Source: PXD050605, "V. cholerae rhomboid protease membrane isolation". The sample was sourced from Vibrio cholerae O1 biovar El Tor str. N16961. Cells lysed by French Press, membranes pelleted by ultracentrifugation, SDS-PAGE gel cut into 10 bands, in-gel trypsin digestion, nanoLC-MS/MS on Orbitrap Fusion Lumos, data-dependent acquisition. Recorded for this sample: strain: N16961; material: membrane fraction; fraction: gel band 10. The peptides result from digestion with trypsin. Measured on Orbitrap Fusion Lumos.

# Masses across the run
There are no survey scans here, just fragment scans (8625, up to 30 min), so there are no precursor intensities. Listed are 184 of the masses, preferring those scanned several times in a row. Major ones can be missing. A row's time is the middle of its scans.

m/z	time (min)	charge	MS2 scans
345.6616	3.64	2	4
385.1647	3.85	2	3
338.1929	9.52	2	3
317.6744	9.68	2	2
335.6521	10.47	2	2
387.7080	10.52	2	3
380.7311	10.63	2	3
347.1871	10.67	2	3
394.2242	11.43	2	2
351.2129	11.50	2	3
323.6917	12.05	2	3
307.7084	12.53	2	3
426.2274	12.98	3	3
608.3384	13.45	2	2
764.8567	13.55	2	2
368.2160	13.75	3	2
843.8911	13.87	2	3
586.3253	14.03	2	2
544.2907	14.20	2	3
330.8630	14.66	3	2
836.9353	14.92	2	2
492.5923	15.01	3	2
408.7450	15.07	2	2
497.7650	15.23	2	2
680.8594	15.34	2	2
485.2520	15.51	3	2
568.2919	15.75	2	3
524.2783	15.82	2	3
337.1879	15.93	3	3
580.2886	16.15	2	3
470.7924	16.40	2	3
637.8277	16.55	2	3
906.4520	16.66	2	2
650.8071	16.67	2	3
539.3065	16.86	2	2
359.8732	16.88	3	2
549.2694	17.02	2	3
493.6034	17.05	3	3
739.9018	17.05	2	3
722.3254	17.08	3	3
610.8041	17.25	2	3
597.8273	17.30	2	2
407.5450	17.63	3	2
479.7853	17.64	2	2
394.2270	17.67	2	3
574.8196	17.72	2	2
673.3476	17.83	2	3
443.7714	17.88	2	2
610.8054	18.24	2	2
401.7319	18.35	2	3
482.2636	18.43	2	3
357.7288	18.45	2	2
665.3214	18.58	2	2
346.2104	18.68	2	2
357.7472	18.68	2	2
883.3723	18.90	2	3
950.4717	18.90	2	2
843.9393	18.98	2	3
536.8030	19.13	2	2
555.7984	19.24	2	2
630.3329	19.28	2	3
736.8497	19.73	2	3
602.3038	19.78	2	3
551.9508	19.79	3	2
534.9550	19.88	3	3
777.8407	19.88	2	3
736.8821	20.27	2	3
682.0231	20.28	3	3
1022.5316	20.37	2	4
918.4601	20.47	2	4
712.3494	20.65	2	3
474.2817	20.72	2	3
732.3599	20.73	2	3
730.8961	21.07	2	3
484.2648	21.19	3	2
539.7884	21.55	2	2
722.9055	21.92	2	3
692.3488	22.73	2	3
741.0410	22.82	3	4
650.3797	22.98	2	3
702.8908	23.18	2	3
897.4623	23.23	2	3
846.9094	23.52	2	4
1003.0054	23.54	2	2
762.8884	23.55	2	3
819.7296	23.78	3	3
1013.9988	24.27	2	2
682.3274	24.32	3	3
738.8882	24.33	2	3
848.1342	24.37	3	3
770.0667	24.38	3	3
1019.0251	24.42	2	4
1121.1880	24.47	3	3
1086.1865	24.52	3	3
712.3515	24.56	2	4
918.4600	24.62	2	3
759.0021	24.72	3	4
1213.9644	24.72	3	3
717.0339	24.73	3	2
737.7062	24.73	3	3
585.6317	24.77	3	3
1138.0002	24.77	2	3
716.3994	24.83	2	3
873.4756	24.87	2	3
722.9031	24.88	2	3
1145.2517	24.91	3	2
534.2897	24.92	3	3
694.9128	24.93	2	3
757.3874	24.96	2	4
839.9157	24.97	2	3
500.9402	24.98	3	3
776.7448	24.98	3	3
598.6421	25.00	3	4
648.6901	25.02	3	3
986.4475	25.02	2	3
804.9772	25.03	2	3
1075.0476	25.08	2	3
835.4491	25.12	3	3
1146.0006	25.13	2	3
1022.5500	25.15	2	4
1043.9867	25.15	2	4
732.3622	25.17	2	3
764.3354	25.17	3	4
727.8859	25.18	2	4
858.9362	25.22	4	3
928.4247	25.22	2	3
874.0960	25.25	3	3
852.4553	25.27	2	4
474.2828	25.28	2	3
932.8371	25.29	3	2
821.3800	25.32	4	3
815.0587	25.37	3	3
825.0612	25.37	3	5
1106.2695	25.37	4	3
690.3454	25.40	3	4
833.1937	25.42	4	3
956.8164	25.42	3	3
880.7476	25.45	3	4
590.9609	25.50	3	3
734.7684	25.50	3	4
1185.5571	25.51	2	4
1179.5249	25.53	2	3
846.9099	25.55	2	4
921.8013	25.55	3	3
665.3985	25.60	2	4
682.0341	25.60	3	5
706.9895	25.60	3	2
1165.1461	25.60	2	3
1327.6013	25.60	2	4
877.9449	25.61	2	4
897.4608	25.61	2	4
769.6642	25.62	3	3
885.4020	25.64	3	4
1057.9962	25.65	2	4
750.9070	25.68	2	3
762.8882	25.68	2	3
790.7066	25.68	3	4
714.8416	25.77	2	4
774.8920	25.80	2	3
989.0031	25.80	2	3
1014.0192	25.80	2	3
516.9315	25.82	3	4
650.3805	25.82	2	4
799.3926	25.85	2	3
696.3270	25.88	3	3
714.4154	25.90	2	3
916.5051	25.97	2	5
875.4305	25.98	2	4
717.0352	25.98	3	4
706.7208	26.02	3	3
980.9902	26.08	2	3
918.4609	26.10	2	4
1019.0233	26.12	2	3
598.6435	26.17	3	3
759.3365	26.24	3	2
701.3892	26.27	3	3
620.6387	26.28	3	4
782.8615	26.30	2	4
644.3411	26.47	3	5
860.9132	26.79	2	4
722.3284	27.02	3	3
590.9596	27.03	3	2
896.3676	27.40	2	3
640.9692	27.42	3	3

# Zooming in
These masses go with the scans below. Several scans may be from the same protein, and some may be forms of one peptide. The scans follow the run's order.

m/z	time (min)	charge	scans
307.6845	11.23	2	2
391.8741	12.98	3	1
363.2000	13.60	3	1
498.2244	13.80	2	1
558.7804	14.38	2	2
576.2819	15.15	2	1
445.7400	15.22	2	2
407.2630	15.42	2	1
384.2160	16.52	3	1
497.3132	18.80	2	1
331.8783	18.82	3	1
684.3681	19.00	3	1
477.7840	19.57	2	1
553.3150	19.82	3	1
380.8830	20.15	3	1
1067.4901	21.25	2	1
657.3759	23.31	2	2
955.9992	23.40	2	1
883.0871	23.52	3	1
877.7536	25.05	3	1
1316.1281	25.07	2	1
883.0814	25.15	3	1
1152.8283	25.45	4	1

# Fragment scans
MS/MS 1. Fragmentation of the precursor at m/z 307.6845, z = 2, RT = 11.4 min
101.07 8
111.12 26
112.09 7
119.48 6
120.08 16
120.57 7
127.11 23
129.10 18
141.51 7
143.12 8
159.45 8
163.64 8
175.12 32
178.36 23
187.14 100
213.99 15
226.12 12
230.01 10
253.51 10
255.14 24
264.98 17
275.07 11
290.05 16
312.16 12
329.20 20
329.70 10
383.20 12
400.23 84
Rank 1: no reliable match

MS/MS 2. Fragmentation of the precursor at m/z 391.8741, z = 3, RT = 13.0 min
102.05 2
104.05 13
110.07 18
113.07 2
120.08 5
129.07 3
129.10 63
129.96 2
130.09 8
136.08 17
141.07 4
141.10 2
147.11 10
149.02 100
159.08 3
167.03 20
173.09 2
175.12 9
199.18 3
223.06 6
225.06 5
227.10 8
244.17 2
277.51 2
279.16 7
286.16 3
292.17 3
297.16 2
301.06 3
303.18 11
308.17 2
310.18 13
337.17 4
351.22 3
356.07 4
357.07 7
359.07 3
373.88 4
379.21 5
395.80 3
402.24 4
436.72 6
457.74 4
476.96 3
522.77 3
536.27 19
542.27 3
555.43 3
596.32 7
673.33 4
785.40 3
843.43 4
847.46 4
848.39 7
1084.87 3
Rank 1: MKAGIHPEYK (99%)
Explained peaks:
102.05 2 imm E
104.05 13 imm M
110.07 18 imm H
113.07 2 n/a
120.08 5 n/a
129.07 3 n/a
129.10 63 y1-H2O
129.96 2 n/a
130.09 8 y1-NH3
136.08 17 imm Y
141.07 4 n/a
141.10 2 n/a
147.11 10 y1
149.02 100 n/a
159.08 3 n/a
167.03 20 n/a
173.09 2 n/a
175.12 9 n/a
199.18 3 n/a
223.06 6 n/a
225.06 5 n/a
227.10 8 n/a
244.17 2 n/a
277.51 2 n/a
279.16 7 n/a
286.16 3 n/a
292.17 3 y2-H2O
297.16 2 n/a
301.06 3 n/a
303.18 11 n/a
308.17 2 n/a
310.18 13 y2
337.17 4 y5²⁺
351.22 3 n/a
356.07 4 n/a
357.07 7 n/a
359.07 3 n/a
373.88 4 n/a
379.21 5 AGIH internal
395.80 3 n/a
402.24 4 n/a
436.72 6 n/a
457.74 4 y8²⁺
476.96 3 n/a
522.77 3 n/a
536.27 19 y4
542.27 3 n/a
555.43 3 n/a
596.32 7 n/a
673.33 4 y5
785.40 3 n/a
843.43 4 y7
847.46 4 n/a
848.39 7 n/a
1084.87 3 n/a

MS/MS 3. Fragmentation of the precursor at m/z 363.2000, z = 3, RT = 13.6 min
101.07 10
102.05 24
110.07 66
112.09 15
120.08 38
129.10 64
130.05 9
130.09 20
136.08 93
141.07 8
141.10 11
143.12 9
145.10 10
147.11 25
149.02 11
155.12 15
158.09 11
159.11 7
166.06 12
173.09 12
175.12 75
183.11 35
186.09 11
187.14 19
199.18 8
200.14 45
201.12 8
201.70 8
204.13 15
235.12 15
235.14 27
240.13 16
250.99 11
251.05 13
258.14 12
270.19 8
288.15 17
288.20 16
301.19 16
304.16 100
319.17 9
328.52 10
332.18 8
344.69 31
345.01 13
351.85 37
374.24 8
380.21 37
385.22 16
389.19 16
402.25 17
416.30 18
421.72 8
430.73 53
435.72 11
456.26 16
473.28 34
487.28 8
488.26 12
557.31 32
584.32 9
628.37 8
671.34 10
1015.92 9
Rank 1: NLTAIRDER (99%)
Explained peaks:
101.07 10 n/a
102.05 24 imm E
110.07 66 n/a
112.09 15 imm R-NH3
120.08 38 n/a
129.10 64 n/a
130.05 9 n/a
130.09 20 n/a
136.08 93 n/a
141.07 8 n/a
141.10 11 n/a
143.12 9 n/a
145.10 10 n/a
147.11 25 n/a
149.02 11 n/a
155.12 15 n/a
158.09 11 y1-NH3
159.11 7 n/a
166.06 12 n/a
173.09 12 n/a
175.12 75 y1
183.11 35 n/a
186.09 11 n/a
187.14 19 n/a
199.18 8 n/a
200.14 45 a2
201.12 8 n/a
201.70 8 n/a
204.13 15 n/a
235.12 15 n/a
235.14 27 n/a
240.13 16 n/a
250.99 11 n/a
251.05 13 n/a
258.14 12 n/a
270.19 8 n/a
288.15 17 y4²⁺
288.20 16 n/a
301.19 16 a3
304.16 100 y2
319.17 9 n/a
328.52 10 n/a
332.18 8 n/a
344.69 31 y5²⁺
345.01 13 n/a
351.85 37 n/a
374.24 8 n/a
380.21 37 y6²⁺
385.22 16 IRD internal
389.19 16 n/a
402.25 17 n/a
416.30 18 n/a
421.72 8 y7-H2O²⁺
430.73 53 y7²⁺
435.72 11 n/a
456.26 16 AIRD internal
473.28 34 n/a
487.28 8 y8²⁺
488.26 12 n/a
557.31 32 n/a
584.32 9 n/a
628.37 8 n/a
671.34 10 n/a
1015.92 9 n/a

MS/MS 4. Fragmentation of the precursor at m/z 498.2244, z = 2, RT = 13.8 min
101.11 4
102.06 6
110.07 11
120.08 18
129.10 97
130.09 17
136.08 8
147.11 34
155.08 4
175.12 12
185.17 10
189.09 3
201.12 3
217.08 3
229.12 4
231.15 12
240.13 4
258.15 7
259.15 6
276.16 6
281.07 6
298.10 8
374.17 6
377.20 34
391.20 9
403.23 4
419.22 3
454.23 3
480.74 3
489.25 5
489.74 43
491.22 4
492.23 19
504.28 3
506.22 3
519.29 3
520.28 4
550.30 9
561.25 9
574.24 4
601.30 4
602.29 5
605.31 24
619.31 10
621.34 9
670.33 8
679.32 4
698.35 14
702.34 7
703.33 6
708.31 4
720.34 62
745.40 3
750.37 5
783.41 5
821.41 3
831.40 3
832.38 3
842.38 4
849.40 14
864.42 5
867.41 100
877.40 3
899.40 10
Rank 1: C(cam)HPFYSGK (98%)
Explained peaks:
101.11 4 imm K
102.06 6 n/a
110.07 11 imm H
120.08 18 imm F
129.10 97 y1-H2O
130.09 17 y1-NH3
136.08 8 imm Y
147.11 34 y1
155.08 4 n/a
175.12 12 n/a
185.17 10 n/a
189.09 3 n/a
201.12 3 n/a
217.08 3 n/a
229.12 4 n/a
231.15 12 n/a
240.13 4 n/a
258.15 7 n/a
259.15 6 n/a
276.16 6 n/a
281.07 6 n/a
298.10 8 b2
374.17 6 n/a
377.20 34 n/a
391.20 9 n/a
403.23 4 n/a
419.22 3 n/a
454.23 3 y4
480.74 3 n/a
489.25 5 n/a
489.74 43 n/a
491.22 4 n/a
492.23 19 n/a
504.28 3 n/a
506.22 3 n/a
519.29 3 n/a
520.28 4 n/a
550.30 9 n/a
561.25 9 n/a
574.24 4 n/a
601.30 4 y5
602.29 5 n/a
605.31 24 n/a
619.31 10 n/a
621.34 9 n/a
670.33 8 n/a
679.32 4 n/a
698.35 14 y6
702.34 7 n/a
703.33 6 n/a
708.31 4 n/a
720.34 62 n/a
745.40 3 n/a
750.37 5 n/a
783.41 5 n/a
821.41 3 n/a
831.40 3 n/a
832.38 3 n/a
842.38 4 n/a
849.40 14 n/a
864.42 5 n/a
867.41 100 n/a
877.40 3 n/a
899.40 10 n/a
Apparently also in the isolation window: KFDIDTEK, 2+, precursor 498.26. Ions: 377.20 = y3; 391.20 = b3; 492.23 = y4; 504.28 = b4; 605.31 = y5; 619.31 = b5; 720.34 = y6; 849.40 = b7; 867.41 = y7

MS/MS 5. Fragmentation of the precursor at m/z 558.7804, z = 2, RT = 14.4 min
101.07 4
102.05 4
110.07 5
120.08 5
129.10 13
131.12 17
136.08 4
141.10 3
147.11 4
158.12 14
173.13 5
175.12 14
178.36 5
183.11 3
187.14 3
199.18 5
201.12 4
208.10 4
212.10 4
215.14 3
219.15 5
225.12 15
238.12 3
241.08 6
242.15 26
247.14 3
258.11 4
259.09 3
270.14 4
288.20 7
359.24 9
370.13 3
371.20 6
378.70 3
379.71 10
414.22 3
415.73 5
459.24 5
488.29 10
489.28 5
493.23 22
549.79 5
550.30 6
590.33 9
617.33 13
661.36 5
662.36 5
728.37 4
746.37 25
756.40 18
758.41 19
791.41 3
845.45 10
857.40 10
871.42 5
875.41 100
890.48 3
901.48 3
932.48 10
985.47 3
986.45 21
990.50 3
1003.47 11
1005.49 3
Rank 1: IQEEEEALR (99%)
Explained peaks:
101.07 4 imm Q
102.05 4 imm E
110.07 5 n/a
120.08 5 n/a
129.10 13 n/a
131.12 17 n/a
136.08 4 n/a
141.10 3 n/a
147.11 4 n/a
158.12 14 n/a
173.13 5 n/a
175.12 14 y1
178.36 5 n/a
183.11 3 n/a
187.14 3 n/a
199.18 5 n/a
201.12 4 n/a
208.10 4 n/a
212.10 4 n/a
215.14 3 n/a
219.15 5 n/a
225.12 15 b2-NH3
238.12 3 n/a
241.08 6 EE-H2O internal
242.15 26 b2
247.14 3 n/a
258.11 4 QE internal
259.09 3 EE internal
270.14 4 n/a
288.20 7 y2
359.24 9 y3
370.13 3 n/a
371.20 6 b3
378.70 3 n/a
379.71 10 n/a
414.22 3 n/a
415.73 5 n/a
459.24 5 n/a
488.29 10 y4
489.28 5 n/a
493.23 22 y8-H2O²⁺
549.79 5 n/a
550.30 6 n/a
590.33 9 n/a
617.33 13 y5
661.36 5 n/a
662.36 5 n/a
728.37 4 n/a
746.37 25 y6
756.40 18 n/a
758.41 19 n/a
791.41 3 n/a
845.45 10 n/a
857.40 10 y7-H2O
871.42 5 n/a
875.41 100 y7
890.48 3 n/a
901.48 3 n/a
932.48 10 n/a
985.47 3 y8-H2O
986.45 21 y8-NH3
990.50 3 n/a
1003.47 11 y8
1005.49 3 n/a

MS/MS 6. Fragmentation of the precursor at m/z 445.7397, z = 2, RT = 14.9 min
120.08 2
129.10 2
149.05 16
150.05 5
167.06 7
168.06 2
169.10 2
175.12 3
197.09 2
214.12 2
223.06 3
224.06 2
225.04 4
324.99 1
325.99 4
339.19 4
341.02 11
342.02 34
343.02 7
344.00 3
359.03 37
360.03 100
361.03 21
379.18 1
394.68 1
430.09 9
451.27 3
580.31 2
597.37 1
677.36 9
Rank 1: VNPELYR (90%)
Explained peaks:
120.08 2 n/a
129.10 2 n/a
149.05 16 n/a
150.05 5 n/a
167.06 7 n/a
168.06 2 n/a
169.10 2 n/a
175.12 3 y1
197.09 2 b2-NH3
214.12 2 b2
223.06 3 n/a
224.06 2 n/a
225.04 4 n/a
324.99 1 n/a
325.99 4 n/a
339.19 4 y5²⁺
341.02 11 n/a
342.02 34 n/a
343.02 7 n/a
344.00 3 n/a
359.03 37 n/a
360.03 100 n/a
361.03 21 n/a
379.18 1 n/a
394.68 1 n/a
430.09 9 n/a
451.27 3 y3
580.31 2 y4
597.37 1 n/a
677.36 9 y5

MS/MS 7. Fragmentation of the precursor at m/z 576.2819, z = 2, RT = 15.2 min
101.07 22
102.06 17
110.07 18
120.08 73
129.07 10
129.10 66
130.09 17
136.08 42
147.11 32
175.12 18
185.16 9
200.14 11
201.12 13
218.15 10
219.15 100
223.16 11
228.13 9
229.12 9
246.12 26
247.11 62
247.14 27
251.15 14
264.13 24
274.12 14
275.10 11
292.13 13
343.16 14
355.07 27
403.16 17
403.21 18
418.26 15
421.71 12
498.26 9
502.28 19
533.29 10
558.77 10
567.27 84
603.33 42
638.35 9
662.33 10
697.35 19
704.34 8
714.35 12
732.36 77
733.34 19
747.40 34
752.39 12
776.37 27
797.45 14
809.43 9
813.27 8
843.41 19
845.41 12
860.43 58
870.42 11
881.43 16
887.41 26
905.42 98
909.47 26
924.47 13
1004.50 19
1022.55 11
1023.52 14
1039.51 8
Rank 1: FVENEDSLAK (99%)
Explained peaks:
101.07 22 n/a
102.06 17 imm E
110.07 18 n/a
120.08 73 imm F
129.07 10 n/a
129.10 66 y1-H2O
130.09 17 y1-NH3
136.08 42 n/a
147.11 32 y1
175.12 18 n/a
185.16 9 n/a
200.14 11 y2-H2O
201.12 13 y2-NH3
218.15 10 y2
219.15 100 a2
223.16 11 n/a
228.13 9 n/a
229.12 9 n/a
246.12 26 n/a
247.11 62 n/a
247.14 27 b2
251.15 14 n/a
264.13 24 n/a
274.12 14 n/a
275.10 11 n/a
292.13 13 n/a
343.16 14 VEN internal
355.07 27 n/a
403.16 17 n/a
403.21 18 n/a
418.26 15 y4
421.71 12 n/a
498.26 9 n/a
502.28 19 n/a
533.29 10 y5
558.77 10 n/a
567.27 84 parent-H2O²⁺
603.33 42 n/a
638.35 9 n/a
662.33 10 y6
697.35 19 n/a
704.34 8 n/a
714.35 12 n/a
732.36 77 n/a
733.34 19 n/a
747.40 34 n/a
752.39 12 n/a
776.37 27 y7
797.45 14 n/a
809.43 9 n/a
813.27 8 n/a
843.41 19 n/a
845.41 12 n/a
860.43 58 n/a
870.42 11 n/a
881.43 16 n/a
887.41 26 y8-H2O
905.42 98 y8
909.47 26 n/a
924.47 13 n/a
1004.50 19 y9
1022.55 11 n/a
1023.52 14 n/a
1039.51 8 n/a

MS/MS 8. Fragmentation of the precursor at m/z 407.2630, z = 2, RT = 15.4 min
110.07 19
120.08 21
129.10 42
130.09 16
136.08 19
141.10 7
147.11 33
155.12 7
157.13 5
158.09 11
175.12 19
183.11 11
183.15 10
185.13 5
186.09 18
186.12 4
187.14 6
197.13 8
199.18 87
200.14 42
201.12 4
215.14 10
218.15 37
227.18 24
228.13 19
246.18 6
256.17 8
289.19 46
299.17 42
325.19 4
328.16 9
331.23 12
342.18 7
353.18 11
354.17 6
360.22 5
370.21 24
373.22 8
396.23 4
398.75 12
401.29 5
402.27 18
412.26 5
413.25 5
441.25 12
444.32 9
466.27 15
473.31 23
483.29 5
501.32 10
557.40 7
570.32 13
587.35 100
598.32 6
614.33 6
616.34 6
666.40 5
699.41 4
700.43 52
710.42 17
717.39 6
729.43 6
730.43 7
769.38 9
Rank 1: ILNAIAAK (99%)
Explained peaks:
110.07 19 n/a
120.08 21 n/a
129.10 42 y1-H2O
130.09 16 y1-NH3
136.08 19 n/a
141.10 7 n/a
147.11 33 y1
155.12 7 n/a
157.13 5 AI-CO internal
158.09 11 NA-CO internal
175.12 19 n/a
183.11 11 n/a
183.15 10 n/a
185.13 5 AI internal
186.09 18 NA internal
186.12 4 n/a
187.14 6 n/a
197.13 8 n/a
199.18 87 a2
200.14 42 y2-H2O
201.12 4 y2-NH3
215.14 10 n/a
218.15 37 y2
227.18 24 b2
228.13 19 LN internal
246.18 6 n/a
256.17 8 AIA internal
289.19 46 y3
299.17 42 LNA internal
325.19 4 n/a
328.16 9 n/a
331.23 12 n/a
342.18 7 n/a
353.18 11 n/a
354.17 6 n/a
360.22 5 n/a
370.21 24 NAIA internal
373.22 8 n/a
396.23 4 n/a
398.75 12 parent-NH3²⁺
401.29 5 n/a
402.27 18 y4
412.26 5 b4
413.25 5 n/a
441.25 12 n/a
444.32 9 n/a
466.27 15 n/a
473.31 23 y5
483.29 5 n/a
501.32 10 n/a
557.40 7 n/a
570.32 13 y6-NH3
587.35 100 y6
598.32 6 n/a
614.33 6 n/a
616.34 6 n/a
666.40 5 n/a
699.41 4 n/a
700.43 52 y7
710.42 17 n/a
717.39 6 n/a
729.43 6 n/a
730.43 7 n/a
769.38 9 n/a
Apparently also in the isolation window: IC(cam)TLLDKPTR, 3+, precursor 406.23. Ions: 175.12 = y1; 373.22 = y3; 501.32 = y4; 616.34 = y5; 729.43 = y6

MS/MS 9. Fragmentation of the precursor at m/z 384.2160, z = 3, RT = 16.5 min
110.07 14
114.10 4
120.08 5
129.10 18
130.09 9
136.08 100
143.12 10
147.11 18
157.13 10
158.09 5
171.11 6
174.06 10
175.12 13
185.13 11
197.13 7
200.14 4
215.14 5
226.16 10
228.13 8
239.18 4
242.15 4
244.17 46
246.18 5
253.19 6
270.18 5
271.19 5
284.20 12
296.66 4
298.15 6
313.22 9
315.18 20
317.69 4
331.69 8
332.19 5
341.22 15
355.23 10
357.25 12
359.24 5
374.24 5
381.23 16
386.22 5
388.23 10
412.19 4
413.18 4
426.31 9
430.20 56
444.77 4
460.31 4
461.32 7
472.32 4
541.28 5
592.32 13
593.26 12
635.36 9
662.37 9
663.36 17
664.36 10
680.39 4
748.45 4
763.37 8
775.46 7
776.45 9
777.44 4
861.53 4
Rank 1: ANQLDHIALR (65%); PSPVPEWIPK as its M+1 isotope (5%)
Different peptides fit this precursor.
Explained peaks for the first candidate:
110.07 14 imm H
114.10 4 n/a
120.08 5 n/a
129.10 18 n/a
130.09 9 n/a
136.08 100 n/a
143.12 10 n/a
147.11 18 n/a
157.13 10 n/a
158.09 5 a2
171.11 6 n/a
174.06 10 n/a
175.12 13 y1
185.13 11 n/a
197.13 7 n/a
200.14 4 n/a
215.14 5 n/a
226.16 10 n/a
228.13 8 n/a
239.18 4 n/a
242.15 4 n/a
244.17 46 n/a
246.18 5 n/a
253.19 6 n/a
270.18 5 n/a
271.19 5 n/a
284.20 12 n/a
296.66 4 n/a
298.15 6 n/a
313.22 9 n/a
315.18 20 n/a
317.69 4 n/a
331.69 8 n/a
332.19 5 n/a
341.22 15 n/a
355.23 10 n/a
357.25 12 n/a
359.24 5 y3
374.24 5 n/a
381.23 16 n/a
386.22 5 n/a
388.23 10 n/a
412.19 4 n/a
413.18 4 n/a
426.31 9 n/a
430.20 56 n/a
444.77 4 n/a
460.31 4 n/a
461.32 7 n/a
472.32 4 y4
541.28 5 n/a
592.32 13 n/a
593.26 12 n/a
635.36 9 n/a
662.37 9 n/a
663.36 17 n/a
664.36 10 n/a
680.39 4 n/a
748.45 4 n/a
763.37 8 n/a
775.46 7 n/a
776.45 9 n/a
777.44 4 n/a
861.53 4 n/a

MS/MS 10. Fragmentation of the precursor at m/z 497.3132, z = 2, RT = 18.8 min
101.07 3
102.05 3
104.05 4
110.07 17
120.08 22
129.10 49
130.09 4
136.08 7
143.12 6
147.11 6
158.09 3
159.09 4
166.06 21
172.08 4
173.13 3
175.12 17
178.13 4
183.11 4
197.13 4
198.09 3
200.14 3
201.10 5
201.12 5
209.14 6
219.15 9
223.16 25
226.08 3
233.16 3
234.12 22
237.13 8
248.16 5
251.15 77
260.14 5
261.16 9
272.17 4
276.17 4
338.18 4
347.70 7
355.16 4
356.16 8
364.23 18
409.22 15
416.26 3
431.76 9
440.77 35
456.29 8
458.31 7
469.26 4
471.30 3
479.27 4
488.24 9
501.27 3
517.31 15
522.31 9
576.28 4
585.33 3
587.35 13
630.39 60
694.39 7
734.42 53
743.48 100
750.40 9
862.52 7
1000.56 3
Rank 1: LHILTQLR (99%)
Explained peaks:
101.07 3 imm Q
102.05 3 n/a
104.05 4 n/a
110.07 17 imm H
120.08 22 n/a
129.10 49 n/a
130.09 4 n/a
136.08 7 n/a
143.12 6 n/a
147.11 6 n/a
158.09 3 y1-NH3
159.09 4 n/a
166.06 21 n/a
172.08 4 n/a
173.13 3 n/a
175.12 17 y1
178.13 4 n/a
183.11 4 n/a
197.13 4 n/a
198.09 3 n/a
200.14 3 n/a
201.10 5 n/a
201.12 5 n/a
209.14 6 n/a
219.15 9 n/a
223.16 25 a2
226.08 3 n/a
233.16 3 n/a
234.12 22 n/a
237.13 8 n/a
248.16 5 n/a
251.15 77 b2
260.14 5 n/a
261.16 9 n/a
272.17 4 n/a
276.17 4 n/a
338.18 4 n/a
347.70 7 n/a
355.16 4 n/a
356.16 8 n/a
364.23 18 b3
409.22 15 n/a
416.26 3 y3
431.76 9 y7-H2O²⁺
440.77 35 y7²⁺
456.29 8 n/a
458.31 7 n/a
469.26 4 n/a
471.30 3 n/a
479.27 4 n/a
488.24 9 n/a
501.27 3 n/a
517.31 15 y4
522.31 9 n/a
576.28 4 n/a
585.33 3 n/a
587.35 13 n/a
630.39 60 y5
694.39 7 n/a
734.42 53 n/a
743.48 100 y6
750.40 9 n/a
862.52 7 y7-H2O
1000.56 3 n/a

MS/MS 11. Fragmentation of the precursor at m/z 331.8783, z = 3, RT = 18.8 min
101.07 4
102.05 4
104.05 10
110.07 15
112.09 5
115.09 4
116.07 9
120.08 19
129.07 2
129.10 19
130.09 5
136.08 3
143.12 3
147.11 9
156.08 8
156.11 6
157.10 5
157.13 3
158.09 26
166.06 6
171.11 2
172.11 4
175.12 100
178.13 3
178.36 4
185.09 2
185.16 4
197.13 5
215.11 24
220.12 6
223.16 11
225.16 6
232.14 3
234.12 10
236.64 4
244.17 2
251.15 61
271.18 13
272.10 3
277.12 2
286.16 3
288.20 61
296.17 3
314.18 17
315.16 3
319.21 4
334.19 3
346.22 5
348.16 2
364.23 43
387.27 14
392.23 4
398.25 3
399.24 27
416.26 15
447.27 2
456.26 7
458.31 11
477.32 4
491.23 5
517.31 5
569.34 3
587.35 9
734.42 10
Same neutral mass as scan 10, in a different charge state and at about the same time. Shared peaks include scan 10's b2, b3, y1, y3 and y4.
Rank 1: LHILTQLR (99%)
Explained peaks:
101.07 4 imm Q
102.05 4 n/a
104.05 10 n/a
110.07 15 imm H
112.09 5 imm R-NH3
115.09 4 n/a
116.07 9 n/a
120.08 19 n/a
129.07 2 n/a
129.10 19 n/a
130.09 5 n/a
136.08 3 n/a
143.12 3 n/a
147.11 9 n/a
156.08 8 n/a
156.11 6 n/a
157.10 5 n/a
157.13 3 n/a
158.09 26 y1-NH3
166.06 6 n/a
171.11 2 n/a
172.11 4 n/a
175.12 100 y1
178.13 3 n/a
178.36 4 n/a
185.09 2 n/a
185.16 4 n/a
197.13 5 n/a
215.11 24 n/a
220.12 6 n/a
223.16 11 a2
225.16 6 n/a
232.14 3 n/a
234.12 10 n/a
236.64 4 n/a
244.17 2 n/a
251.15 61 b2
271.18 13 y2-NH3
272.10 3 n/a
277.12 2 n/a
286.16 3 n/a
288.20 61 y2
296.17 3 n/a
314.18 17 n/a
315.16 3 n/a
319.21 4 n/a
334.19 3 n/a
346.22 5 b3-H2O
348.16 2 n/a
364.23 43 b3
387.27 14 n/a
392.23 4 n/a
398.25 3 y3-H2O
399.24 27 y3-NH3
416.26 15 y3
447.27 2 n/a
456.26 7 n/a
458.31 11 n/a
477.32 4 b4
491.23 5 n/a
517.31 5 y4
569.34 3 n/a
587.35 9 n/a
734.42 10 n/a
Apparently also in the isolation window: MKFEAVLR, 3+, precursor 331.86. Ions: 387.27 = y3; 458.31 = y4; 587.35 = y5; 734.42 = y6

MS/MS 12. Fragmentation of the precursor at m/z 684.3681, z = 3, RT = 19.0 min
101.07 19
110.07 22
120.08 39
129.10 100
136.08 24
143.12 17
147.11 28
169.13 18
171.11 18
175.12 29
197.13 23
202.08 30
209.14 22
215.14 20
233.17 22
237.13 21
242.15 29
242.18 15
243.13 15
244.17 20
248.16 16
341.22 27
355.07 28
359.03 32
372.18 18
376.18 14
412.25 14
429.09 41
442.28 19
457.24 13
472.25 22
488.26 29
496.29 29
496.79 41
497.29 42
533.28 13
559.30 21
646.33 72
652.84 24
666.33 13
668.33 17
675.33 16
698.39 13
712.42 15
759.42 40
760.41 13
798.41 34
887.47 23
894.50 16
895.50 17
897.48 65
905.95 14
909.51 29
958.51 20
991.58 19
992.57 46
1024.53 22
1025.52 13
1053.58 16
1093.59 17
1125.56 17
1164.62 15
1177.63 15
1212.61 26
Rank 1: VGLAGREDVPVAQLSAGQQR (99%)
Explained peaks:
101.07 19 imm Q
110.07 22 n/a
120.08 39 n/a
129.10 100 a2
136.08 24 n/a
143.12 17 n/a
147.11 28 n/a
169.13 18 n/a
171.11 18 n/a
175.12 29 y1
197.13 23 n/a
202.08 30 n/a
209.14 22 n/a
215.14 20 n/a
233.17 22 n/a
237.13 21 n/a
242.15 29 GLA internal
242.18 15 a3
243.13 15 n/a
244.17 20 n/a
248.16 16 n/a
341.22 27 b4
355.07 28 n/a
359.03 32 n/a
372.18 18 n/a
376.18 14 n/a
412.25 14 n/a
429.09 41 n/a
442.28 19 n/a
457.24 13 n/a
472.25 22 n/a
488.26 29 y4
496.29 29 n/a
496.79 41 n/a
497.29 42 n/a
533.28 13 n/a
559.30 21 y5
646.33 72 y6
652.84 24 n/a
666.33 13 n/a
668.33 17 n/a
675.33 16 n/a
698.39 13 n/a
712.42 15 n/a
759.42 40 y7
760.41 13 n/a
798.41 34 b8
887.47 23 y8
894.50 16 n/a
895.50 17 n/a
897.48 65 b9
905.95 14 n/a
909.51 29 n/a
958.51 20 y9
991.58 19 n/a
992.57 46 n/a
1024.53 22 n/a
1025.52 13 n/a
1053.58 16 n/a
1093.59 17 b11
1125.56 17 n/a
1164.62 15 b12
1177.63 15 n/a
1212.61 26 n/a

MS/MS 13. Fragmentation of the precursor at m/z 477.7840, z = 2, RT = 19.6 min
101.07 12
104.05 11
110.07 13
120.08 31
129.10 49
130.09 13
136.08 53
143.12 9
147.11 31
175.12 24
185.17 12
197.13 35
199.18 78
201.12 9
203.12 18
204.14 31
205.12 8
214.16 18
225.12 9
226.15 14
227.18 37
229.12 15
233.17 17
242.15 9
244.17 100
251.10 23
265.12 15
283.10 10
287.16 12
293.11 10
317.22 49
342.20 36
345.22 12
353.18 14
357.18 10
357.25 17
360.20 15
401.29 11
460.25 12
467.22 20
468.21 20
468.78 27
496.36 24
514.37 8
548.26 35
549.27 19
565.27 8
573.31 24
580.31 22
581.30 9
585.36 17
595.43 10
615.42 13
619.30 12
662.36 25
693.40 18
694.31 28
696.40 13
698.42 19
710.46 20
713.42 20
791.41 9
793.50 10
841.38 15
Rank 1: QLQDILPK (99%)
Explained peaks:
101.07 12 a1
104.05 11 n/a
110.07 13 n/a
120.08 31 n/a
129.10 49 y1-H2O
130.09 13 y1-NH3
136.08 53 n/a
143.12 9 n/a
147.11 31 y1
175.12 24 n/a
185.17 12 n/a
197.13 35 n/a
199.18 78 n/a
201.12 9 n/a
203.12 18 n/a
204.14 31 n/a
205.12 8 n/a
214.16 18 a2
225.12 9 b2-NH3
226.15 14 y2-H2O
227.18 37 n/a
229.12 15 n/a
233.17 17 n/a
242.15 9 b2
244.17 100 y2
251.10 23 n/a
265.12 15 n/a
283.10 10 n/a
287.16 12 n/a
293.11 10 n/a
317.22 49 n/a
342.20 36 DIL internal
345.22 12 n/a
353.18 14 b3-NH3
357.18 10 LQD internal
357.25 17 y3
360.20 15 n/a
401.29 11 n/a
460.25 12 n/a
467.22 20 b4-H2O
468.21 20 b4-NH3
468.78 27 parent-H2O²⁺
496.36 24 n/a
514.37 8 n/a
548.26 35 n/a
549.27 19 n/a
565.27 8 n/a
573.31 24 n/a
580.31 22 b5-H2O
581.30 9 n/a
585.36 17 y5
595.43 10 n/a
615.42 13 n/a
619.30 12 n/a
662.36 25 n/a
693.40 18 b6-H2O
694.31 28 n/a
696.40 13 y6-NH3
698.42 19 n/a
710.46 20 n/a
713.42 20 y6
791.41 9 n/a
793.50 10 n/a
841.38 15 n/a

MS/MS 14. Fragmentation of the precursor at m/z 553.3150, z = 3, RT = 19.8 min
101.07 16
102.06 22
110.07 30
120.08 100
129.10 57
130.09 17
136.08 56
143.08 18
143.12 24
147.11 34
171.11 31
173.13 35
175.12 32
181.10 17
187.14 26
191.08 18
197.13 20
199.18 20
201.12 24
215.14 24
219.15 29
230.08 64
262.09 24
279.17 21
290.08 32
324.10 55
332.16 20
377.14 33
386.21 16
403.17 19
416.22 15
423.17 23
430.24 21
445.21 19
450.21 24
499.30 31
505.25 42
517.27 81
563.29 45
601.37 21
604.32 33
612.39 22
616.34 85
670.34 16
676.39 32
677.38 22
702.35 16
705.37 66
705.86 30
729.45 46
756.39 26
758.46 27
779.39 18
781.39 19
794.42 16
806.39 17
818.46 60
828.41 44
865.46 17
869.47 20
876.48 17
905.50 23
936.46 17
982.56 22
Rank 1: LKQEQELLIIQM(ox)R (90%)
Explained peaks:
101.07 16 imm Q
102.06 22 imm E
110.07 30 n/a
120.08 100 n/a
129.10 57 n/a
130.09 17 n/a
136.08 56 n/a
143.08 18 n/a
143.12 24 n/a
147.11 34 n/a
171.11 31 n/a
173.13 35 n/a
175.12 32 y1
181.10 17 n/a
187.14 26 n/a
191.08 18 n/a
197.13 20 n/a
199.18 20 n/a
201.12 24 n/a
215.14 24 n/a
219.15 29 n/a
230.08 64 n/a
262.09 24 n/a
279.17 21 n/a
290.08 32 n/a
324.10 55 n/a
332.16 20 n/a
377.14 33 n/a
386.21 16 y3-CH4SO
403.17 19 n/a
416.22 15 n/a
423.17 23 n/a
430.24 21 n/a
445.21 19 n/a
450.21 24 y3
499.30 31 y4-CH4SO
505.25 42 n/a
517.27 81 n/a
563.29 45 y4
601.37 21 n/a
604.32 33 n/a
612.39 22 y5-CH4SO
616.34 85 n/a
670.34 16 n/a
676.39 32 y5
677.38 22 n/a
702.35 16 n/a
705.37 66 n/a
705.86 30 n/a
729.45 46 n/a
756.39 26 b6
758.46 27 n/a
779.39 18 n/a
781.39 19 n/a
794.42 16 n/a
806.39 17 n/a
818.46 60 n/a
828.41 44 n/a
865.46 17 n/a
869.47 20 b7
876.48 17 n/a
905.50 23 n/a
936.46 17 n/a
982.56 22 b8

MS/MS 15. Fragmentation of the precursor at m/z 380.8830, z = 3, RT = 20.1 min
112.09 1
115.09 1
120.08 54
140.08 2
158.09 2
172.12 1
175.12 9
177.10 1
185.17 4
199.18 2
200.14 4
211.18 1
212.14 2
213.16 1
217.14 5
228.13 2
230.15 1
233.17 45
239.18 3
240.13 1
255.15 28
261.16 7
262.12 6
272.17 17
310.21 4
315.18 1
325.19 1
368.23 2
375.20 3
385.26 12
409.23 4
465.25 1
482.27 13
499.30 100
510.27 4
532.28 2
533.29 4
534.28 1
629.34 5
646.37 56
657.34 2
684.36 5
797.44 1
Rank 1: LVMIFQPHR (85%); LVMIFQHPR (15%)
Two adjacent residues could be the other way round.
Explained peaks for the first candidate:
112.09 1 imm R-NH3
115.09 1 n/a
120.08 54 imm F
140.08 2 n/a
158.09 2 y1-NH3
172.12 1 n/a
175.12 9 y1
177.10 1 n/a
185.17 4 a2
199.18 2 n/a
200.14 4 n/a
211.18 1 n/a
212.14 2 n/a
213.16 1 b2
217.14 5 n/a
228.13 2 n/a
230.15 1 n/a
233.17 45 n/a
239.18 3 n/a
240.13 1 n/a
255.15 28 n/a
261.16 7 n/a
262.12 6 n/a
272.17 17 n/a
310.21 4 n/a
315.18 1 n/a
325.19 1 n/a
368.23 2 n/a
375.20 3 n/a
385.26 12 n/a
409.23 4 y3
465.25 1 n/a
482.27 13 n/a
499.30 100 n/a
510.27 4 n/a
532.28 2 n/a
533.29 4 n/a
534.28 1 n/a
629.34 5 n/a
646.37 56 n/a
657.34 2 n/a
684.36 5 y5
797.44 1 y6

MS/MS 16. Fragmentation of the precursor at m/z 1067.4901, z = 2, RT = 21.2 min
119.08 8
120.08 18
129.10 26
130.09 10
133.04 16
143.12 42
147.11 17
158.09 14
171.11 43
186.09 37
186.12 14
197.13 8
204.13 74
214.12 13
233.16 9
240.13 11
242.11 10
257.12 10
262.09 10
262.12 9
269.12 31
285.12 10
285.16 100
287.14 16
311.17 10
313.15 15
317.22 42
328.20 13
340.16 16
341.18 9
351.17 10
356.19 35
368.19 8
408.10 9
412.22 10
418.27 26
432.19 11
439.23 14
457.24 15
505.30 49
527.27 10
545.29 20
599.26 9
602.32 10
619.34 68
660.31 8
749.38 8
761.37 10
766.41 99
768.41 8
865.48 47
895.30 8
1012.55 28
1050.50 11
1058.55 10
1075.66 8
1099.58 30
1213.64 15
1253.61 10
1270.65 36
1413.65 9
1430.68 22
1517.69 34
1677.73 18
Rank 1: AVNATC(cam)SC(cam)GNSFVFNSTLGK (99%)
Explained peaks:
119.08 8 n/a
120.08 18 imm F
129.10 26 y1-H2O
130.09 10 y1-NH3
133.04 16 imm C(cam)
143.12 42 a2
147.11 17 y1
158.09 14 NA-CO internal
171.11 43 b2
186.09 37 NA internal
186.12 14 y2-H2O
197.13 8 n/a
204.13 74 y2
214.12 13 VN internal
233.16 9 n/a
240.13 11 n/a
242.11 10 n/a
257.12 10 n/a
262.09 10 TC(cam) internal
262.12 9 FN internal
269.12 31 NAT-H2O internal
285.12 10 n/a
285.16 100 b3
287.14 16 NAT internal
311.17 10 n/a
313.15 15 n/a
317.22 42 y3
328.20 13 a4
340.16 16 n/a
341.18 9 n/a
351.17 10 n/a
356.19 35 b4
368.19 8 n/a
408.10 9 C(cam)SC(cam) internal
412.22 10 n/a
418.27 26 y4
432.19 11 n/a
439.23 14 b5-H2O
457.24 15 b5
505.30 49 y5
527.27 10 n/a
545.29 20 n/a
599.26 9 b6-H2O
602.32 10 y6-NH3
619.34 68 y6
660.31 8 n/a
749.38 8 y7-NH3
761.37 10 n/a
766.41 99 y7
768.41 8 n/a
865.48 47 y8
895.30 8 n/a
1012.55 28 y9
1050.50 11 n/a
1058.55 10 n/a
1075.66 8 n/a
1099.58 30 y10
1213.64 15 n/a
1253.61 10 y12-NH3
1270.65 36 y12
1413.65 9 y13-NH3
1430.68 22 y13
1517.69 34 y14
1677.73 18 y15

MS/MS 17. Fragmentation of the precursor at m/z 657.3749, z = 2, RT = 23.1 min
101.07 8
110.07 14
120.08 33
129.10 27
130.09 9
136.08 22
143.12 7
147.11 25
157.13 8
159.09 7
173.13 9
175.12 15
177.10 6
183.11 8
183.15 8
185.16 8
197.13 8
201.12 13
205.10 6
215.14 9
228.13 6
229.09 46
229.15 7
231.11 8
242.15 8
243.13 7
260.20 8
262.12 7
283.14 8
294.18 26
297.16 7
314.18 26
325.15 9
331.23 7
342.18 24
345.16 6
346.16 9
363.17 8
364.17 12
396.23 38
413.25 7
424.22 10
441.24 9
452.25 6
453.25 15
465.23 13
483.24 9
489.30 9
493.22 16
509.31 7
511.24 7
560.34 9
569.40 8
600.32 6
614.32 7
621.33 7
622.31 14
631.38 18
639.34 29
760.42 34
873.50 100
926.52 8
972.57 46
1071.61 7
Rank 1: GGNLVLEAASAALK (99%)
Explained peaks:
101.07 8 n/a
110.07 14 n/a
120.08 33 n/a
129.10 27 y1-H2O
130.09 9 y1-NH3
136.08 22 n/a
143.12 7 n/a
147.11 25 y1
157.13 8 n/a
159.09 7 n/a
173.13 9 n/a
175.12 15 n/a
177.10 6 n/a
183.11 8 n/a
183.15 8 n/a
185.16 8 n/a
197.13 8 n/a
201.12 13 n/a
205.10 6 n/a
215.14 9 n/a
228.13 6 n/a
229.09 46 b3
229.15 7 n/a
231.11 8 n/a
242.15 8 n/a
243.13 7 n/a
260.20 8 y2
262.12 7 n/a
283.14 8 n/a
294.18 26 n/a
297.16 7 n/a
314.18 26 a4
325.15 9 b4-NH3
331.23 7 y3
342.18 24 b4
345.16 6 n/a
346.16 9 n/a
363.17 8 n/a
364.17 12 n/a
396.23 38 n/a
413.25 7 a5
424.22 10 b5-NH3
441.24 9 b5
452.25 6 n/a
453.25 15 n/a
465.23 13 n/a
483.24 9 n/a
489.30 9 y5
493.22 16 n/a
509.31 7 n/a
511.24 7 n/a
560.34 9 y6
569.40 8 n/a
600.32 6 n/a
614.32 7 n/a
621.33 7 n/a
622.31 14 n/a
631.38 18 y7
639.34 29 n/a
760.42 34 y8
873.50 100 y9
926.52 8 n/a
972.57 46 y10
1071.61 7 n/a

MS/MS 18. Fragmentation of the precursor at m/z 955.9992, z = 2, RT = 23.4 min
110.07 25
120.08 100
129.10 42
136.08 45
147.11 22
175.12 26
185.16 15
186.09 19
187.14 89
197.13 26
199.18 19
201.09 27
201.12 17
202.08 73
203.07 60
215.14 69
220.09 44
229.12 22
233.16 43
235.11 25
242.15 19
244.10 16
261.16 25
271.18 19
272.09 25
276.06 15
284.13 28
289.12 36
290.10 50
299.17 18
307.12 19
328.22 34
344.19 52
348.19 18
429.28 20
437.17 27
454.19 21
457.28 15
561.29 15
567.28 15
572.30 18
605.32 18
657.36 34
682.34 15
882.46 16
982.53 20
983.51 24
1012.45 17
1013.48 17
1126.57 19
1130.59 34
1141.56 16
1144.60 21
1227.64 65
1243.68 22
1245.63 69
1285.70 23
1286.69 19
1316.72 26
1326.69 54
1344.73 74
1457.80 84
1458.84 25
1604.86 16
Rank 1: TILFTSLSHGSTVLFSNS (90%)
Explained peaks:
110.07 25 imm H
120.08 100 imm F
129.10 42 n/a
136.08 45 n/a
147.11 22 n/a
175.12 26 n/a
185.16 15 n/a
186.09 19 n/a
187.14 89 a2
197.13 26 b2-H2O
199.18 19 n/a
201.09 27 n/a
201.12 17 SL internal
202.08 73 y2-H2O
203.07 60 y2-NH3
215.14 69 b2
220.09 44 y2
229.12 22 n/a
233.16 43 LF-CO internal
235.11 25 FS internal
242.15 19 n/a
244.10 16 n/a
261.16 25 LF internal
271.18 19 n/a
272.09 25 n/a
276.06 15 n/a
284.13 28 n/a
289.12 36 y3-H2O
290.10 50 y3-NH3
299.17 18 n/a
307.12 19 y3
328.22 34 b3
344.19 52 n/a
348.19 18 LFS internal
429.28 20 n/a
437.17 27 y4-NH3
454.19 21 y4
457.28 15 b4-H2O
561.29 15 n/a
567.28 15 y5
572.30 18 n/a
605.32 18 n/a
657.36 34 n/a
682.34 15 n/a
882.46 16 n/a
982.53 20 b9-H2O
983.51 24 n/a
1012.45 17 n/a
1013.48 17 n/a
1126.57 19 b11-H2O
1130.59 34 n/a
1141.56 16 n/a
1144.60 21 b11
1227.64 65 b12-H2O
1243.68 22 n/a
1245.63 69 b12
1285.70 23 n/a
1286.69 19 n/a
1316.72 26 a13
1326.69 54 b13-H2O
1344.73 74 b13
1457.80 84 b14
1458.84 25 n/a
1604.86 16 b15

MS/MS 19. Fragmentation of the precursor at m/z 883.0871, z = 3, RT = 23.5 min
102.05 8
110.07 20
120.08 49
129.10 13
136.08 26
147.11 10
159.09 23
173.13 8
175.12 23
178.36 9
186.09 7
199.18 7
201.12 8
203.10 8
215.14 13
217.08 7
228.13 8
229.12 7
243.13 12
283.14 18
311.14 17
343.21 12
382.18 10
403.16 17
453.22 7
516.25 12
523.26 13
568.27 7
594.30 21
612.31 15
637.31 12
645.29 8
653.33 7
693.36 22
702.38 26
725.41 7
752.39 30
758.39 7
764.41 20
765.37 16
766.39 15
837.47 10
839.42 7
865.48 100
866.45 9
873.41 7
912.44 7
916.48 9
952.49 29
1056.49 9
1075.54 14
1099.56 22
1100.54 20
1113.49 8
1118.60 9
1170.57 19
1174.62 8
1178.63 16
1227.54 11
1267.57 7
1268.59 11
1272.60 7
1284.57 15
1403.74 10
Rank 1: IEC(cam)LELDNLM(ox)ETAFSTAVAANYR (99%)
Explained peaks:
102.05 8 imm E
110.07 20 n/a
120.08 49 imm F
129.10 13 n/a
136.08 26 imm Y
147.11 10 n/a
159.09 23 n/a
173.13 8 n/a
175.12 23 y1
178.36 9 n/a
186.09 7 n/a
199.18 7 n/a
201.12 8 n/a
203.10 8 n/a
215.14 13 a2
217.08 7 n/a
228.13 8 n/a
229.12 7 n/a
243.13 12 b2
283.14 18 n/a
311.14 17 n/a
343.21 12 n/a
382.18 10 n/a
403.16 17 b3
453.22 7 n/a
516.25 12 b4
523.26 13 y4
568.27 7 n/a
594.30 21 y5
612.31 15 n/a
637.31 12 n/a
645.29 8 b5
653.33 7 n/a
693.36 22 y6
702.38 26 n/a
725.41 7 n/a
752.39 30 n/a
758.39 7 b6
764.41 20 y7
765.37 16 n/a
766.39 15 n/a
837.47 10 n/a
839.42 7 n/a
865.48 100 n/a
866.45 9 n/a
873.41 7 b7
912.44 7 n/a
916.48 9 n/a
952.49 29 y9
1056.49 9 n/a
1075.54 14 n/a
1099.56 22 y10
1100.54 20 b9
1113.49 8 n/a
1118.60 9 n/a
1170.57 19 n/a
1174.62 8 n/a
1178.63 16 n/a
1227.54 11 n/a
1267.57 7 y22²⁺
1268.59 11 n/a
1272.60 7 n/a
1284.57 15 n/a
1403.74 10 n/a

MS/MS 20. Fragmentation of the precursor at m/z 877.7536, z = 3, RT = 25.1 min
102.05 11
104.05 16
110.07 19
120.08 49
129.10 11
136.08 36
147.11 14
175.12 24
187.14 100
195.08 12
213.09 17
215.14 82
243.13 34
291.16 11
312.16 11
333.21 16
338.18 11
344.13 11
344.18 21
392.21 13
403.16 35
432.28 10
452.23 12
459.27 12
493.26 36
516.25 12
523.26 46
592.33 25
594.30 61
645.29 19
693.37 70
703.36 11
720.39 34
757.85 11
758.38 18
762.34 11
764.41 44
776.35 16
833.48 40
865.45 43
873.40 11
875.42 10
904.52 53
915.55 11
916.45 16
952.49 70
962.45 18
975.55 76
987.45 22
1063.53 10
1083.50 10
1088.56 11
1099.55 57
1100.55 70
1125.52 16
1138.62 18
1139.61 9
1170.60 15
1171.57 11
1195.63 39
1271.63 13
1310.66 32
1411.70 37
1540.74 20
Compared with scan 19, the neutral mass is about 16.00 Da lighter. The peaks in common include that scan's b7, y1, y4, y5, y6, y7, y9 and y10.
Rank 1: IEC(cam)LELDNLMETAFSTAVAANYR (99%)
Explained peaks:
102.05 11 imm E
104.05 16 imm M
110.07 19 n/a
120.08 49 imm F
129.10 11 n/a
136.08 36 imm Y
147.11 14 n/a
175.12 24 y1
187.14 100 n/a
195.08 12 n/a
213.09 17 n/a
215.14 82 a2
243.13 34 b2
291.16 11 n/a
312.16 11 n/a
333.21 16 n/a
338.18 11 y2
344.13 11 n/a
344.18 21 n/a
392.21 13 n/a
403.16 35 b3
432.28 10 n/a
452.23 12 y3
459.27 12 n/a
493.26 36 n/a
516.25 12 b4
523.26 46 y4
592.33 25 n/a
594.30 61 y5
645.29 19 b5
693.37 70 y6
703.36 11 n/a
720.39 34 n/a
757.85 11 y14-NH3²⁺
758.38 18 b6
762.34 11 n/a
764.41 44 y7
776.35 16 n/a
833.48 40 n/a
865.45 43 y8
873.40 11 b7
875.42 10 n/a
904.52 53 n/a
915.55 11 n/a
916.45 16 n/a
952.49 70 y9
962.45 18 n/a
975.55 76 n/a
987.45 22 b8
1063.53 10 n/a
1083.50 10 b9-NH3
1088.56 11 n/a
1099.55 57 y10
1100.55 70 n/a
1125.52 16 n/a
1138.62 18 n/a
1139.61 9 n/a
1170.60 15 y11
1171.57 11 n/a
1195.63 39 n/a
1271.63 13 y12
1310.66 32 n/a
1411.70 37 n/a
1540.74 20 n/a
Apparently also in the isolation window: TLETDGYAAIQVTTGSK, 2+, precursor 877.94. Ions: 147.11 = y1; 291.16 = y3; 344.18 = b3; 392.21 = y4; 493.26 = y5; 592.33 = y6; 720.39 = y7; 904.52 = y9; 975.55 = y10; 1138.62 = y11; 1195.63 = y12; 1310.66 = y13; 1411.70 = y14

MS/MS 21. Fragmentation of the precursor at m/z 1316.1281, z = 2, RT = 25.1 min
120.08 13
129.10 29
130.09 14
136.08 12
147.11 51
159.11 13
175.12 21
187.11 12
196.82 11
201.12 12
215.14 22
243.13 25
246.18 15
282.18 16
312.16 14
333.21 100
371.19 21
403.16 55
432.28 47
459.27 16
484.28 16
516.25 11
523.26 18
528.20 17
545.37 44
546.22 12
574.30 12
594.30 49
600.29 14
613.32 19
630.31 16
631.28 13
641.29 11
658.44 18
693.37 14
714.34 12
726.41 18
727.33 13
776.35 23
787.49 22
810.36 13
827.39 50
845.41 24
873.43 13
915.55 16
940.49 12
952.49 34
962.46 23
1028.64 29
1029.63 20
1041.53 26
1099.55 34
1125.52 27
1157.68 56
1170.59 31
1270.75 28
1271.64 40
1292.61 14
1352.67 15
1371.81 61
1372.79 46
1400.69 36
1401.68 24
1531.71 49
Same neutral mass as scan 20, in a different charge state and at about the same time. Recurring here: scan 20's y1, y4, y5, y6, y9, y10, y11 and y12.
Rank 1: IEC(cam)LELDNLMETAFSTAVAANYR (99%)
Explained peaks:
120.08 13 imm F
129.10 29 n/a
130.09 14 n/a
136.08 12 imm Y
147.11 51 n/a
159.11 13 n/a
175.12 21 y1
187.11 12 n/a
196.82 11 n/a
201.12 12 n/a
215.14 22 a2
243.13 25 b2
246.18 15 n/a
282.18 16 n/a
312.16 14 n/a
333.21 100 n/a
371.19 21 n/a
403.16 55 b3
432.28 47 n/a
459.27 16 n/a
484.28 16 n/a
516.25 11 b4
523.26 18 y4
528.20 17 n/a
545.37 44 n/a
546.22 12 n/a
574.30 12 n/a
594.30 49 y5
600.29 14 n/a
613.32 19 n/a
630.31 16 n/a
631.28 13 n/a
641.29 11 n/a
658.44 18 n/a
693.37 14 y6
714.34 12 n/a
726.41 18 n/a
727.33 13 n/a
776.35 23 n/a
787.49 22 n/a
810.36 13 n/a
827.39 50 n/a
845.41 24 n/a
873.43 13 n/a
915.55 16 n/a
940.49 12 n/a
952.49 34 y9
962.46 23 n/a
1028.64 29 n/a
1029.63 20 n/a
1041.53 26 n/a
1099.55 34 y10
1125.52 27 n/a
1157.68 56 n/a
1170.59 31 y11
1270.75 28 n/a
1271.64 40 y12
1292.61 14 n/a
1352.67 15 n/a
1371.81 61 n/a
1372.79 46 n/a
1400.69 36 y13
1401.68 24 n/a
1531.71 49 y14

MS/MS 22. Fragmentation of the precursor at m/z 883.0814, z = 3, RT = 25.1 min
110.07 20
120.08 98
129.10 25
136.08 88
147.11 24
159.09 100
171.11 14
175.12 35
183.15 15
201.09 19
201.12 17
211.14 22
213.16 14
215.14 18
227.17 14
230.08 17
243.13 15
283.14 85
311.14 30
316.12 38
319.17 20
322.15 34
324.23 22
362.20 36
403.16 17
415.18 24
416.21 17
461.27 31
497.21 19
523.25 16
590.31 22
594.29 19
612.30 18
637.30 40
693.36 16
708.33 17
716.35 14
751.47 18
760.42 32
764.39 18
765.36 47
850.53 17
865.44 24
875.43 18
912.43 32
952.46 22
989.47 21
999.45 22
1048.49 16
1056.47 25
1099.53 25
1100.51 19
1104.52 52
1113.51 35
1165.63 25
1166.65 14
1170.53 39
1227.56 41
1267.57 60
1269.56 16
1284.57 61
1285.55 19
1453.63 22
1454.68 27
The same precursor as scan 19, but 2 min later. Shared peaks include that scan's b2, b3, y1, y4, y5, y6, y7 and y22²⁺.
Rank 1: IEC(cam)LELDNLM(ox)ETAFSTAVAANYR (90%)
Explained peaks:
110.07 20 n/a
120.08 98 imm F
129.10 25 n/a
136.08 88 imm Y
147.11 24 n/a
159.09 100 n/a
171.11 14 n/a
175.12 35 y1
183.15 15 n/a
201.09 19 n/a
201.12 17 n/a
211.14 22 n/a
213.16 14 n/a
215.14 18 a2
227.17 14 n/a
230.08 17 n/a
243.13 15 b2
283.14 85 n/a
311.14 30 n/a
316.12 38 n/a
319.17 20 n/a
322.15 34 n/a
324.23 22 n/a
362.20 36 n/a
403.16 17 b3
415.18 24 n/a
416.21 17 n/a
461.27 31 n/a
497.21 19 n/a
523.25 16 y4
590.31 22 n/a
594.29 19 y5
612.30 18 n/a
637.30 40 n/a
693.36 16 y6
708.33 17 n/a
716.35 14 n/a
751.47 18 n/a
760.42 32 n/a
764.39 18 y7
765.36 47 n/a
850.53 17 n/a
865.44 24 y8
875.43 18 n/a
912.43 32 n/a
952.46 22 y9
989.47 21 n/a
999.45 22 n/a
1048.49 16 n/a
1056.47 25 n/a
1099.53 25 y10
1100.51 19 b9
1104.52 52 n/a
1113.51 35 n/a
1165.63 25 n/a
1166.65 14 n/a
1170.53 39 n/a
1227.56 41 n/a
1267.57 60 y22²⁺
1269.56 16 n/a
1284.57 61 n/a
1285.55 19 n/a
1453.63 22 n/a
1454.68 27 n/a

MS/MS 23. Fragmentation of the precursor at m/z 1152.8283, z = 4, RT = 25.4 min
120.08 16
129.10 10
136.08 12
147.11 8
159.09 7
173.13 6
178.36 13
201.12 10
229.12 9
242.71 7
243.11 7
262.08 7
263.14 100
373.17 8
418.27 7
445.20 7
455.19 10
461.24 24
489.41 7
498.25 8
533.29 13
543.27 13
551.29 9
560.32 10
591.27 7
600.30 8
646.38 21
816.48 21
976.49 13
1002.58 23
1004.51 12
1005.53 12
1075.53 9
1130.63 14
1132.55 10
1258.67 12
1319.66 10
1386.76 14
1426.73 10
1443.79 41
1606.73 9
Rank 1: not identified

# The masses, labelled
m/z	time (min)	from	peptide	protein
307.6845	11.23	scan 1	unassigned	-
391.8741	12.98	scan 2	MKAGIHPEYK	rpmE
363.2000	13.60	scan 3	NLTAIRDER	ccmA
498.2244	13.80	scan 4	C(cam)HPFYSGK	rpmE
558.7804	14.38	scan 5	IQEEEEALR	TIGR03503 family protein (Q9KPY0)
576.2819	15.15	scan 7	FVENEDSLAK	TIGR03503 family protein (Q9KPY0)
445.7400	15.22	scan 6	VNPELYR	DUF721 domain-containing protein (Q9KPH3)
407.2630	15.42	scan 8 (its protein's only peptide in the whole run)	ILNAIAAK	Response regulator (Q9KSV1) (rests on one peptide)
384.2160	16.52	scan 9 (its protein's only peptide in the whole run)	ANQLDHIALR (uncertain)	VOC family protein (Q9KQC7), if the peptide is right (rests on one peptide)
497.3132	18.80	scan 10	LHILTQLR	DUF721 domain-containing protein (Q9KPH3)
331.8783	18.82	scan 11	LHILTQLR	DUF721 domain-containing protein (Q9KPH3)
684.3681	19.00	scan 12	VGLAGREDVPVAQLSAGQQR	ccmA
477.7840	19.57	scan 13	QLQDILPK	DUF721 domain-containing protein (Q9KPH3)
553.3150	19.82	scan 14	LKQEQELLIIQM(ox)R	TIGR03503 family protein (Q9KPY0)
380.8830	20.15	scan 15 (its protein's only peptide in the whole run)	LVMIFQPHR	murC (rests on one peptide)
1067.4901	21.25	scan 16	AVNATC(cam)SC(cam)GNSFVFNSTLGK	rpmE
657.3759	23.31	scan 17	GGNLVLEAASAALK	DUF721 domain-containing protein (Q9KPH3)
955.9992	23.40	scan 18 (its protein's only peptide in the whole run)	TILFTSLSHGSTVLFSNS	toxS (rests on one peptide)
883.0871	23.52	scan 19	IEC(cam)LELDNLM(ox)ETAFSTAVAANYR	Succinate dehydrogenase flavoprotein subunit (Q9KQB1)
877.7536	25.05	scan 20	IEC(cam)LELDNLMETAFSTAVAANYR	Succinate dehydrogenase flavoprotein subunit (Q9KQB1)
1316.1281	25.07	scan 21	IEC(cam)LELDNLMETAFSTAVAANYR	Succinate dehydrogenase flavoprotein subunit (Q9KQB1)
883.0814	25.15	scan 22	IEC(cam)LELDNLM(ox)ETAFSTAVAANYR	Succinate dehydrogenase flavoprotein subunit (Q9KQB1)
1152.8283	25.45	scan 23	unassigned	-

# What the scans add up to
- Scans 2, 4 and 16: 3 peptides of Large ribosomal subunit protein bL31 (rpmE, Q9KNQ2). These scans cover residues 1-30 and 41-48 of its 72 residues.
- Scans 3 and 12: 2 peptides of Cytochrome c biogenesis ATP-binding export protein CcmA (ccmA, Q9KQE3). These scans cover residues 6-14 and 118-137 of its 207 residues.
- Scans 5, 7 and 14: 3 peptides of TIGR03503 family protein (VC_2232, Q9KPY0). These scans cover residues 160-169 and 346-367 of its 419 residues.
- Scans 6, 10, 11, 13 and 17: 4 peptides of DUF721 domain-containing protein (VC_2395, Q9KPH3). These scans cover residues 34-41, 54-67, 75-82 and 96-102 of its 157 residues.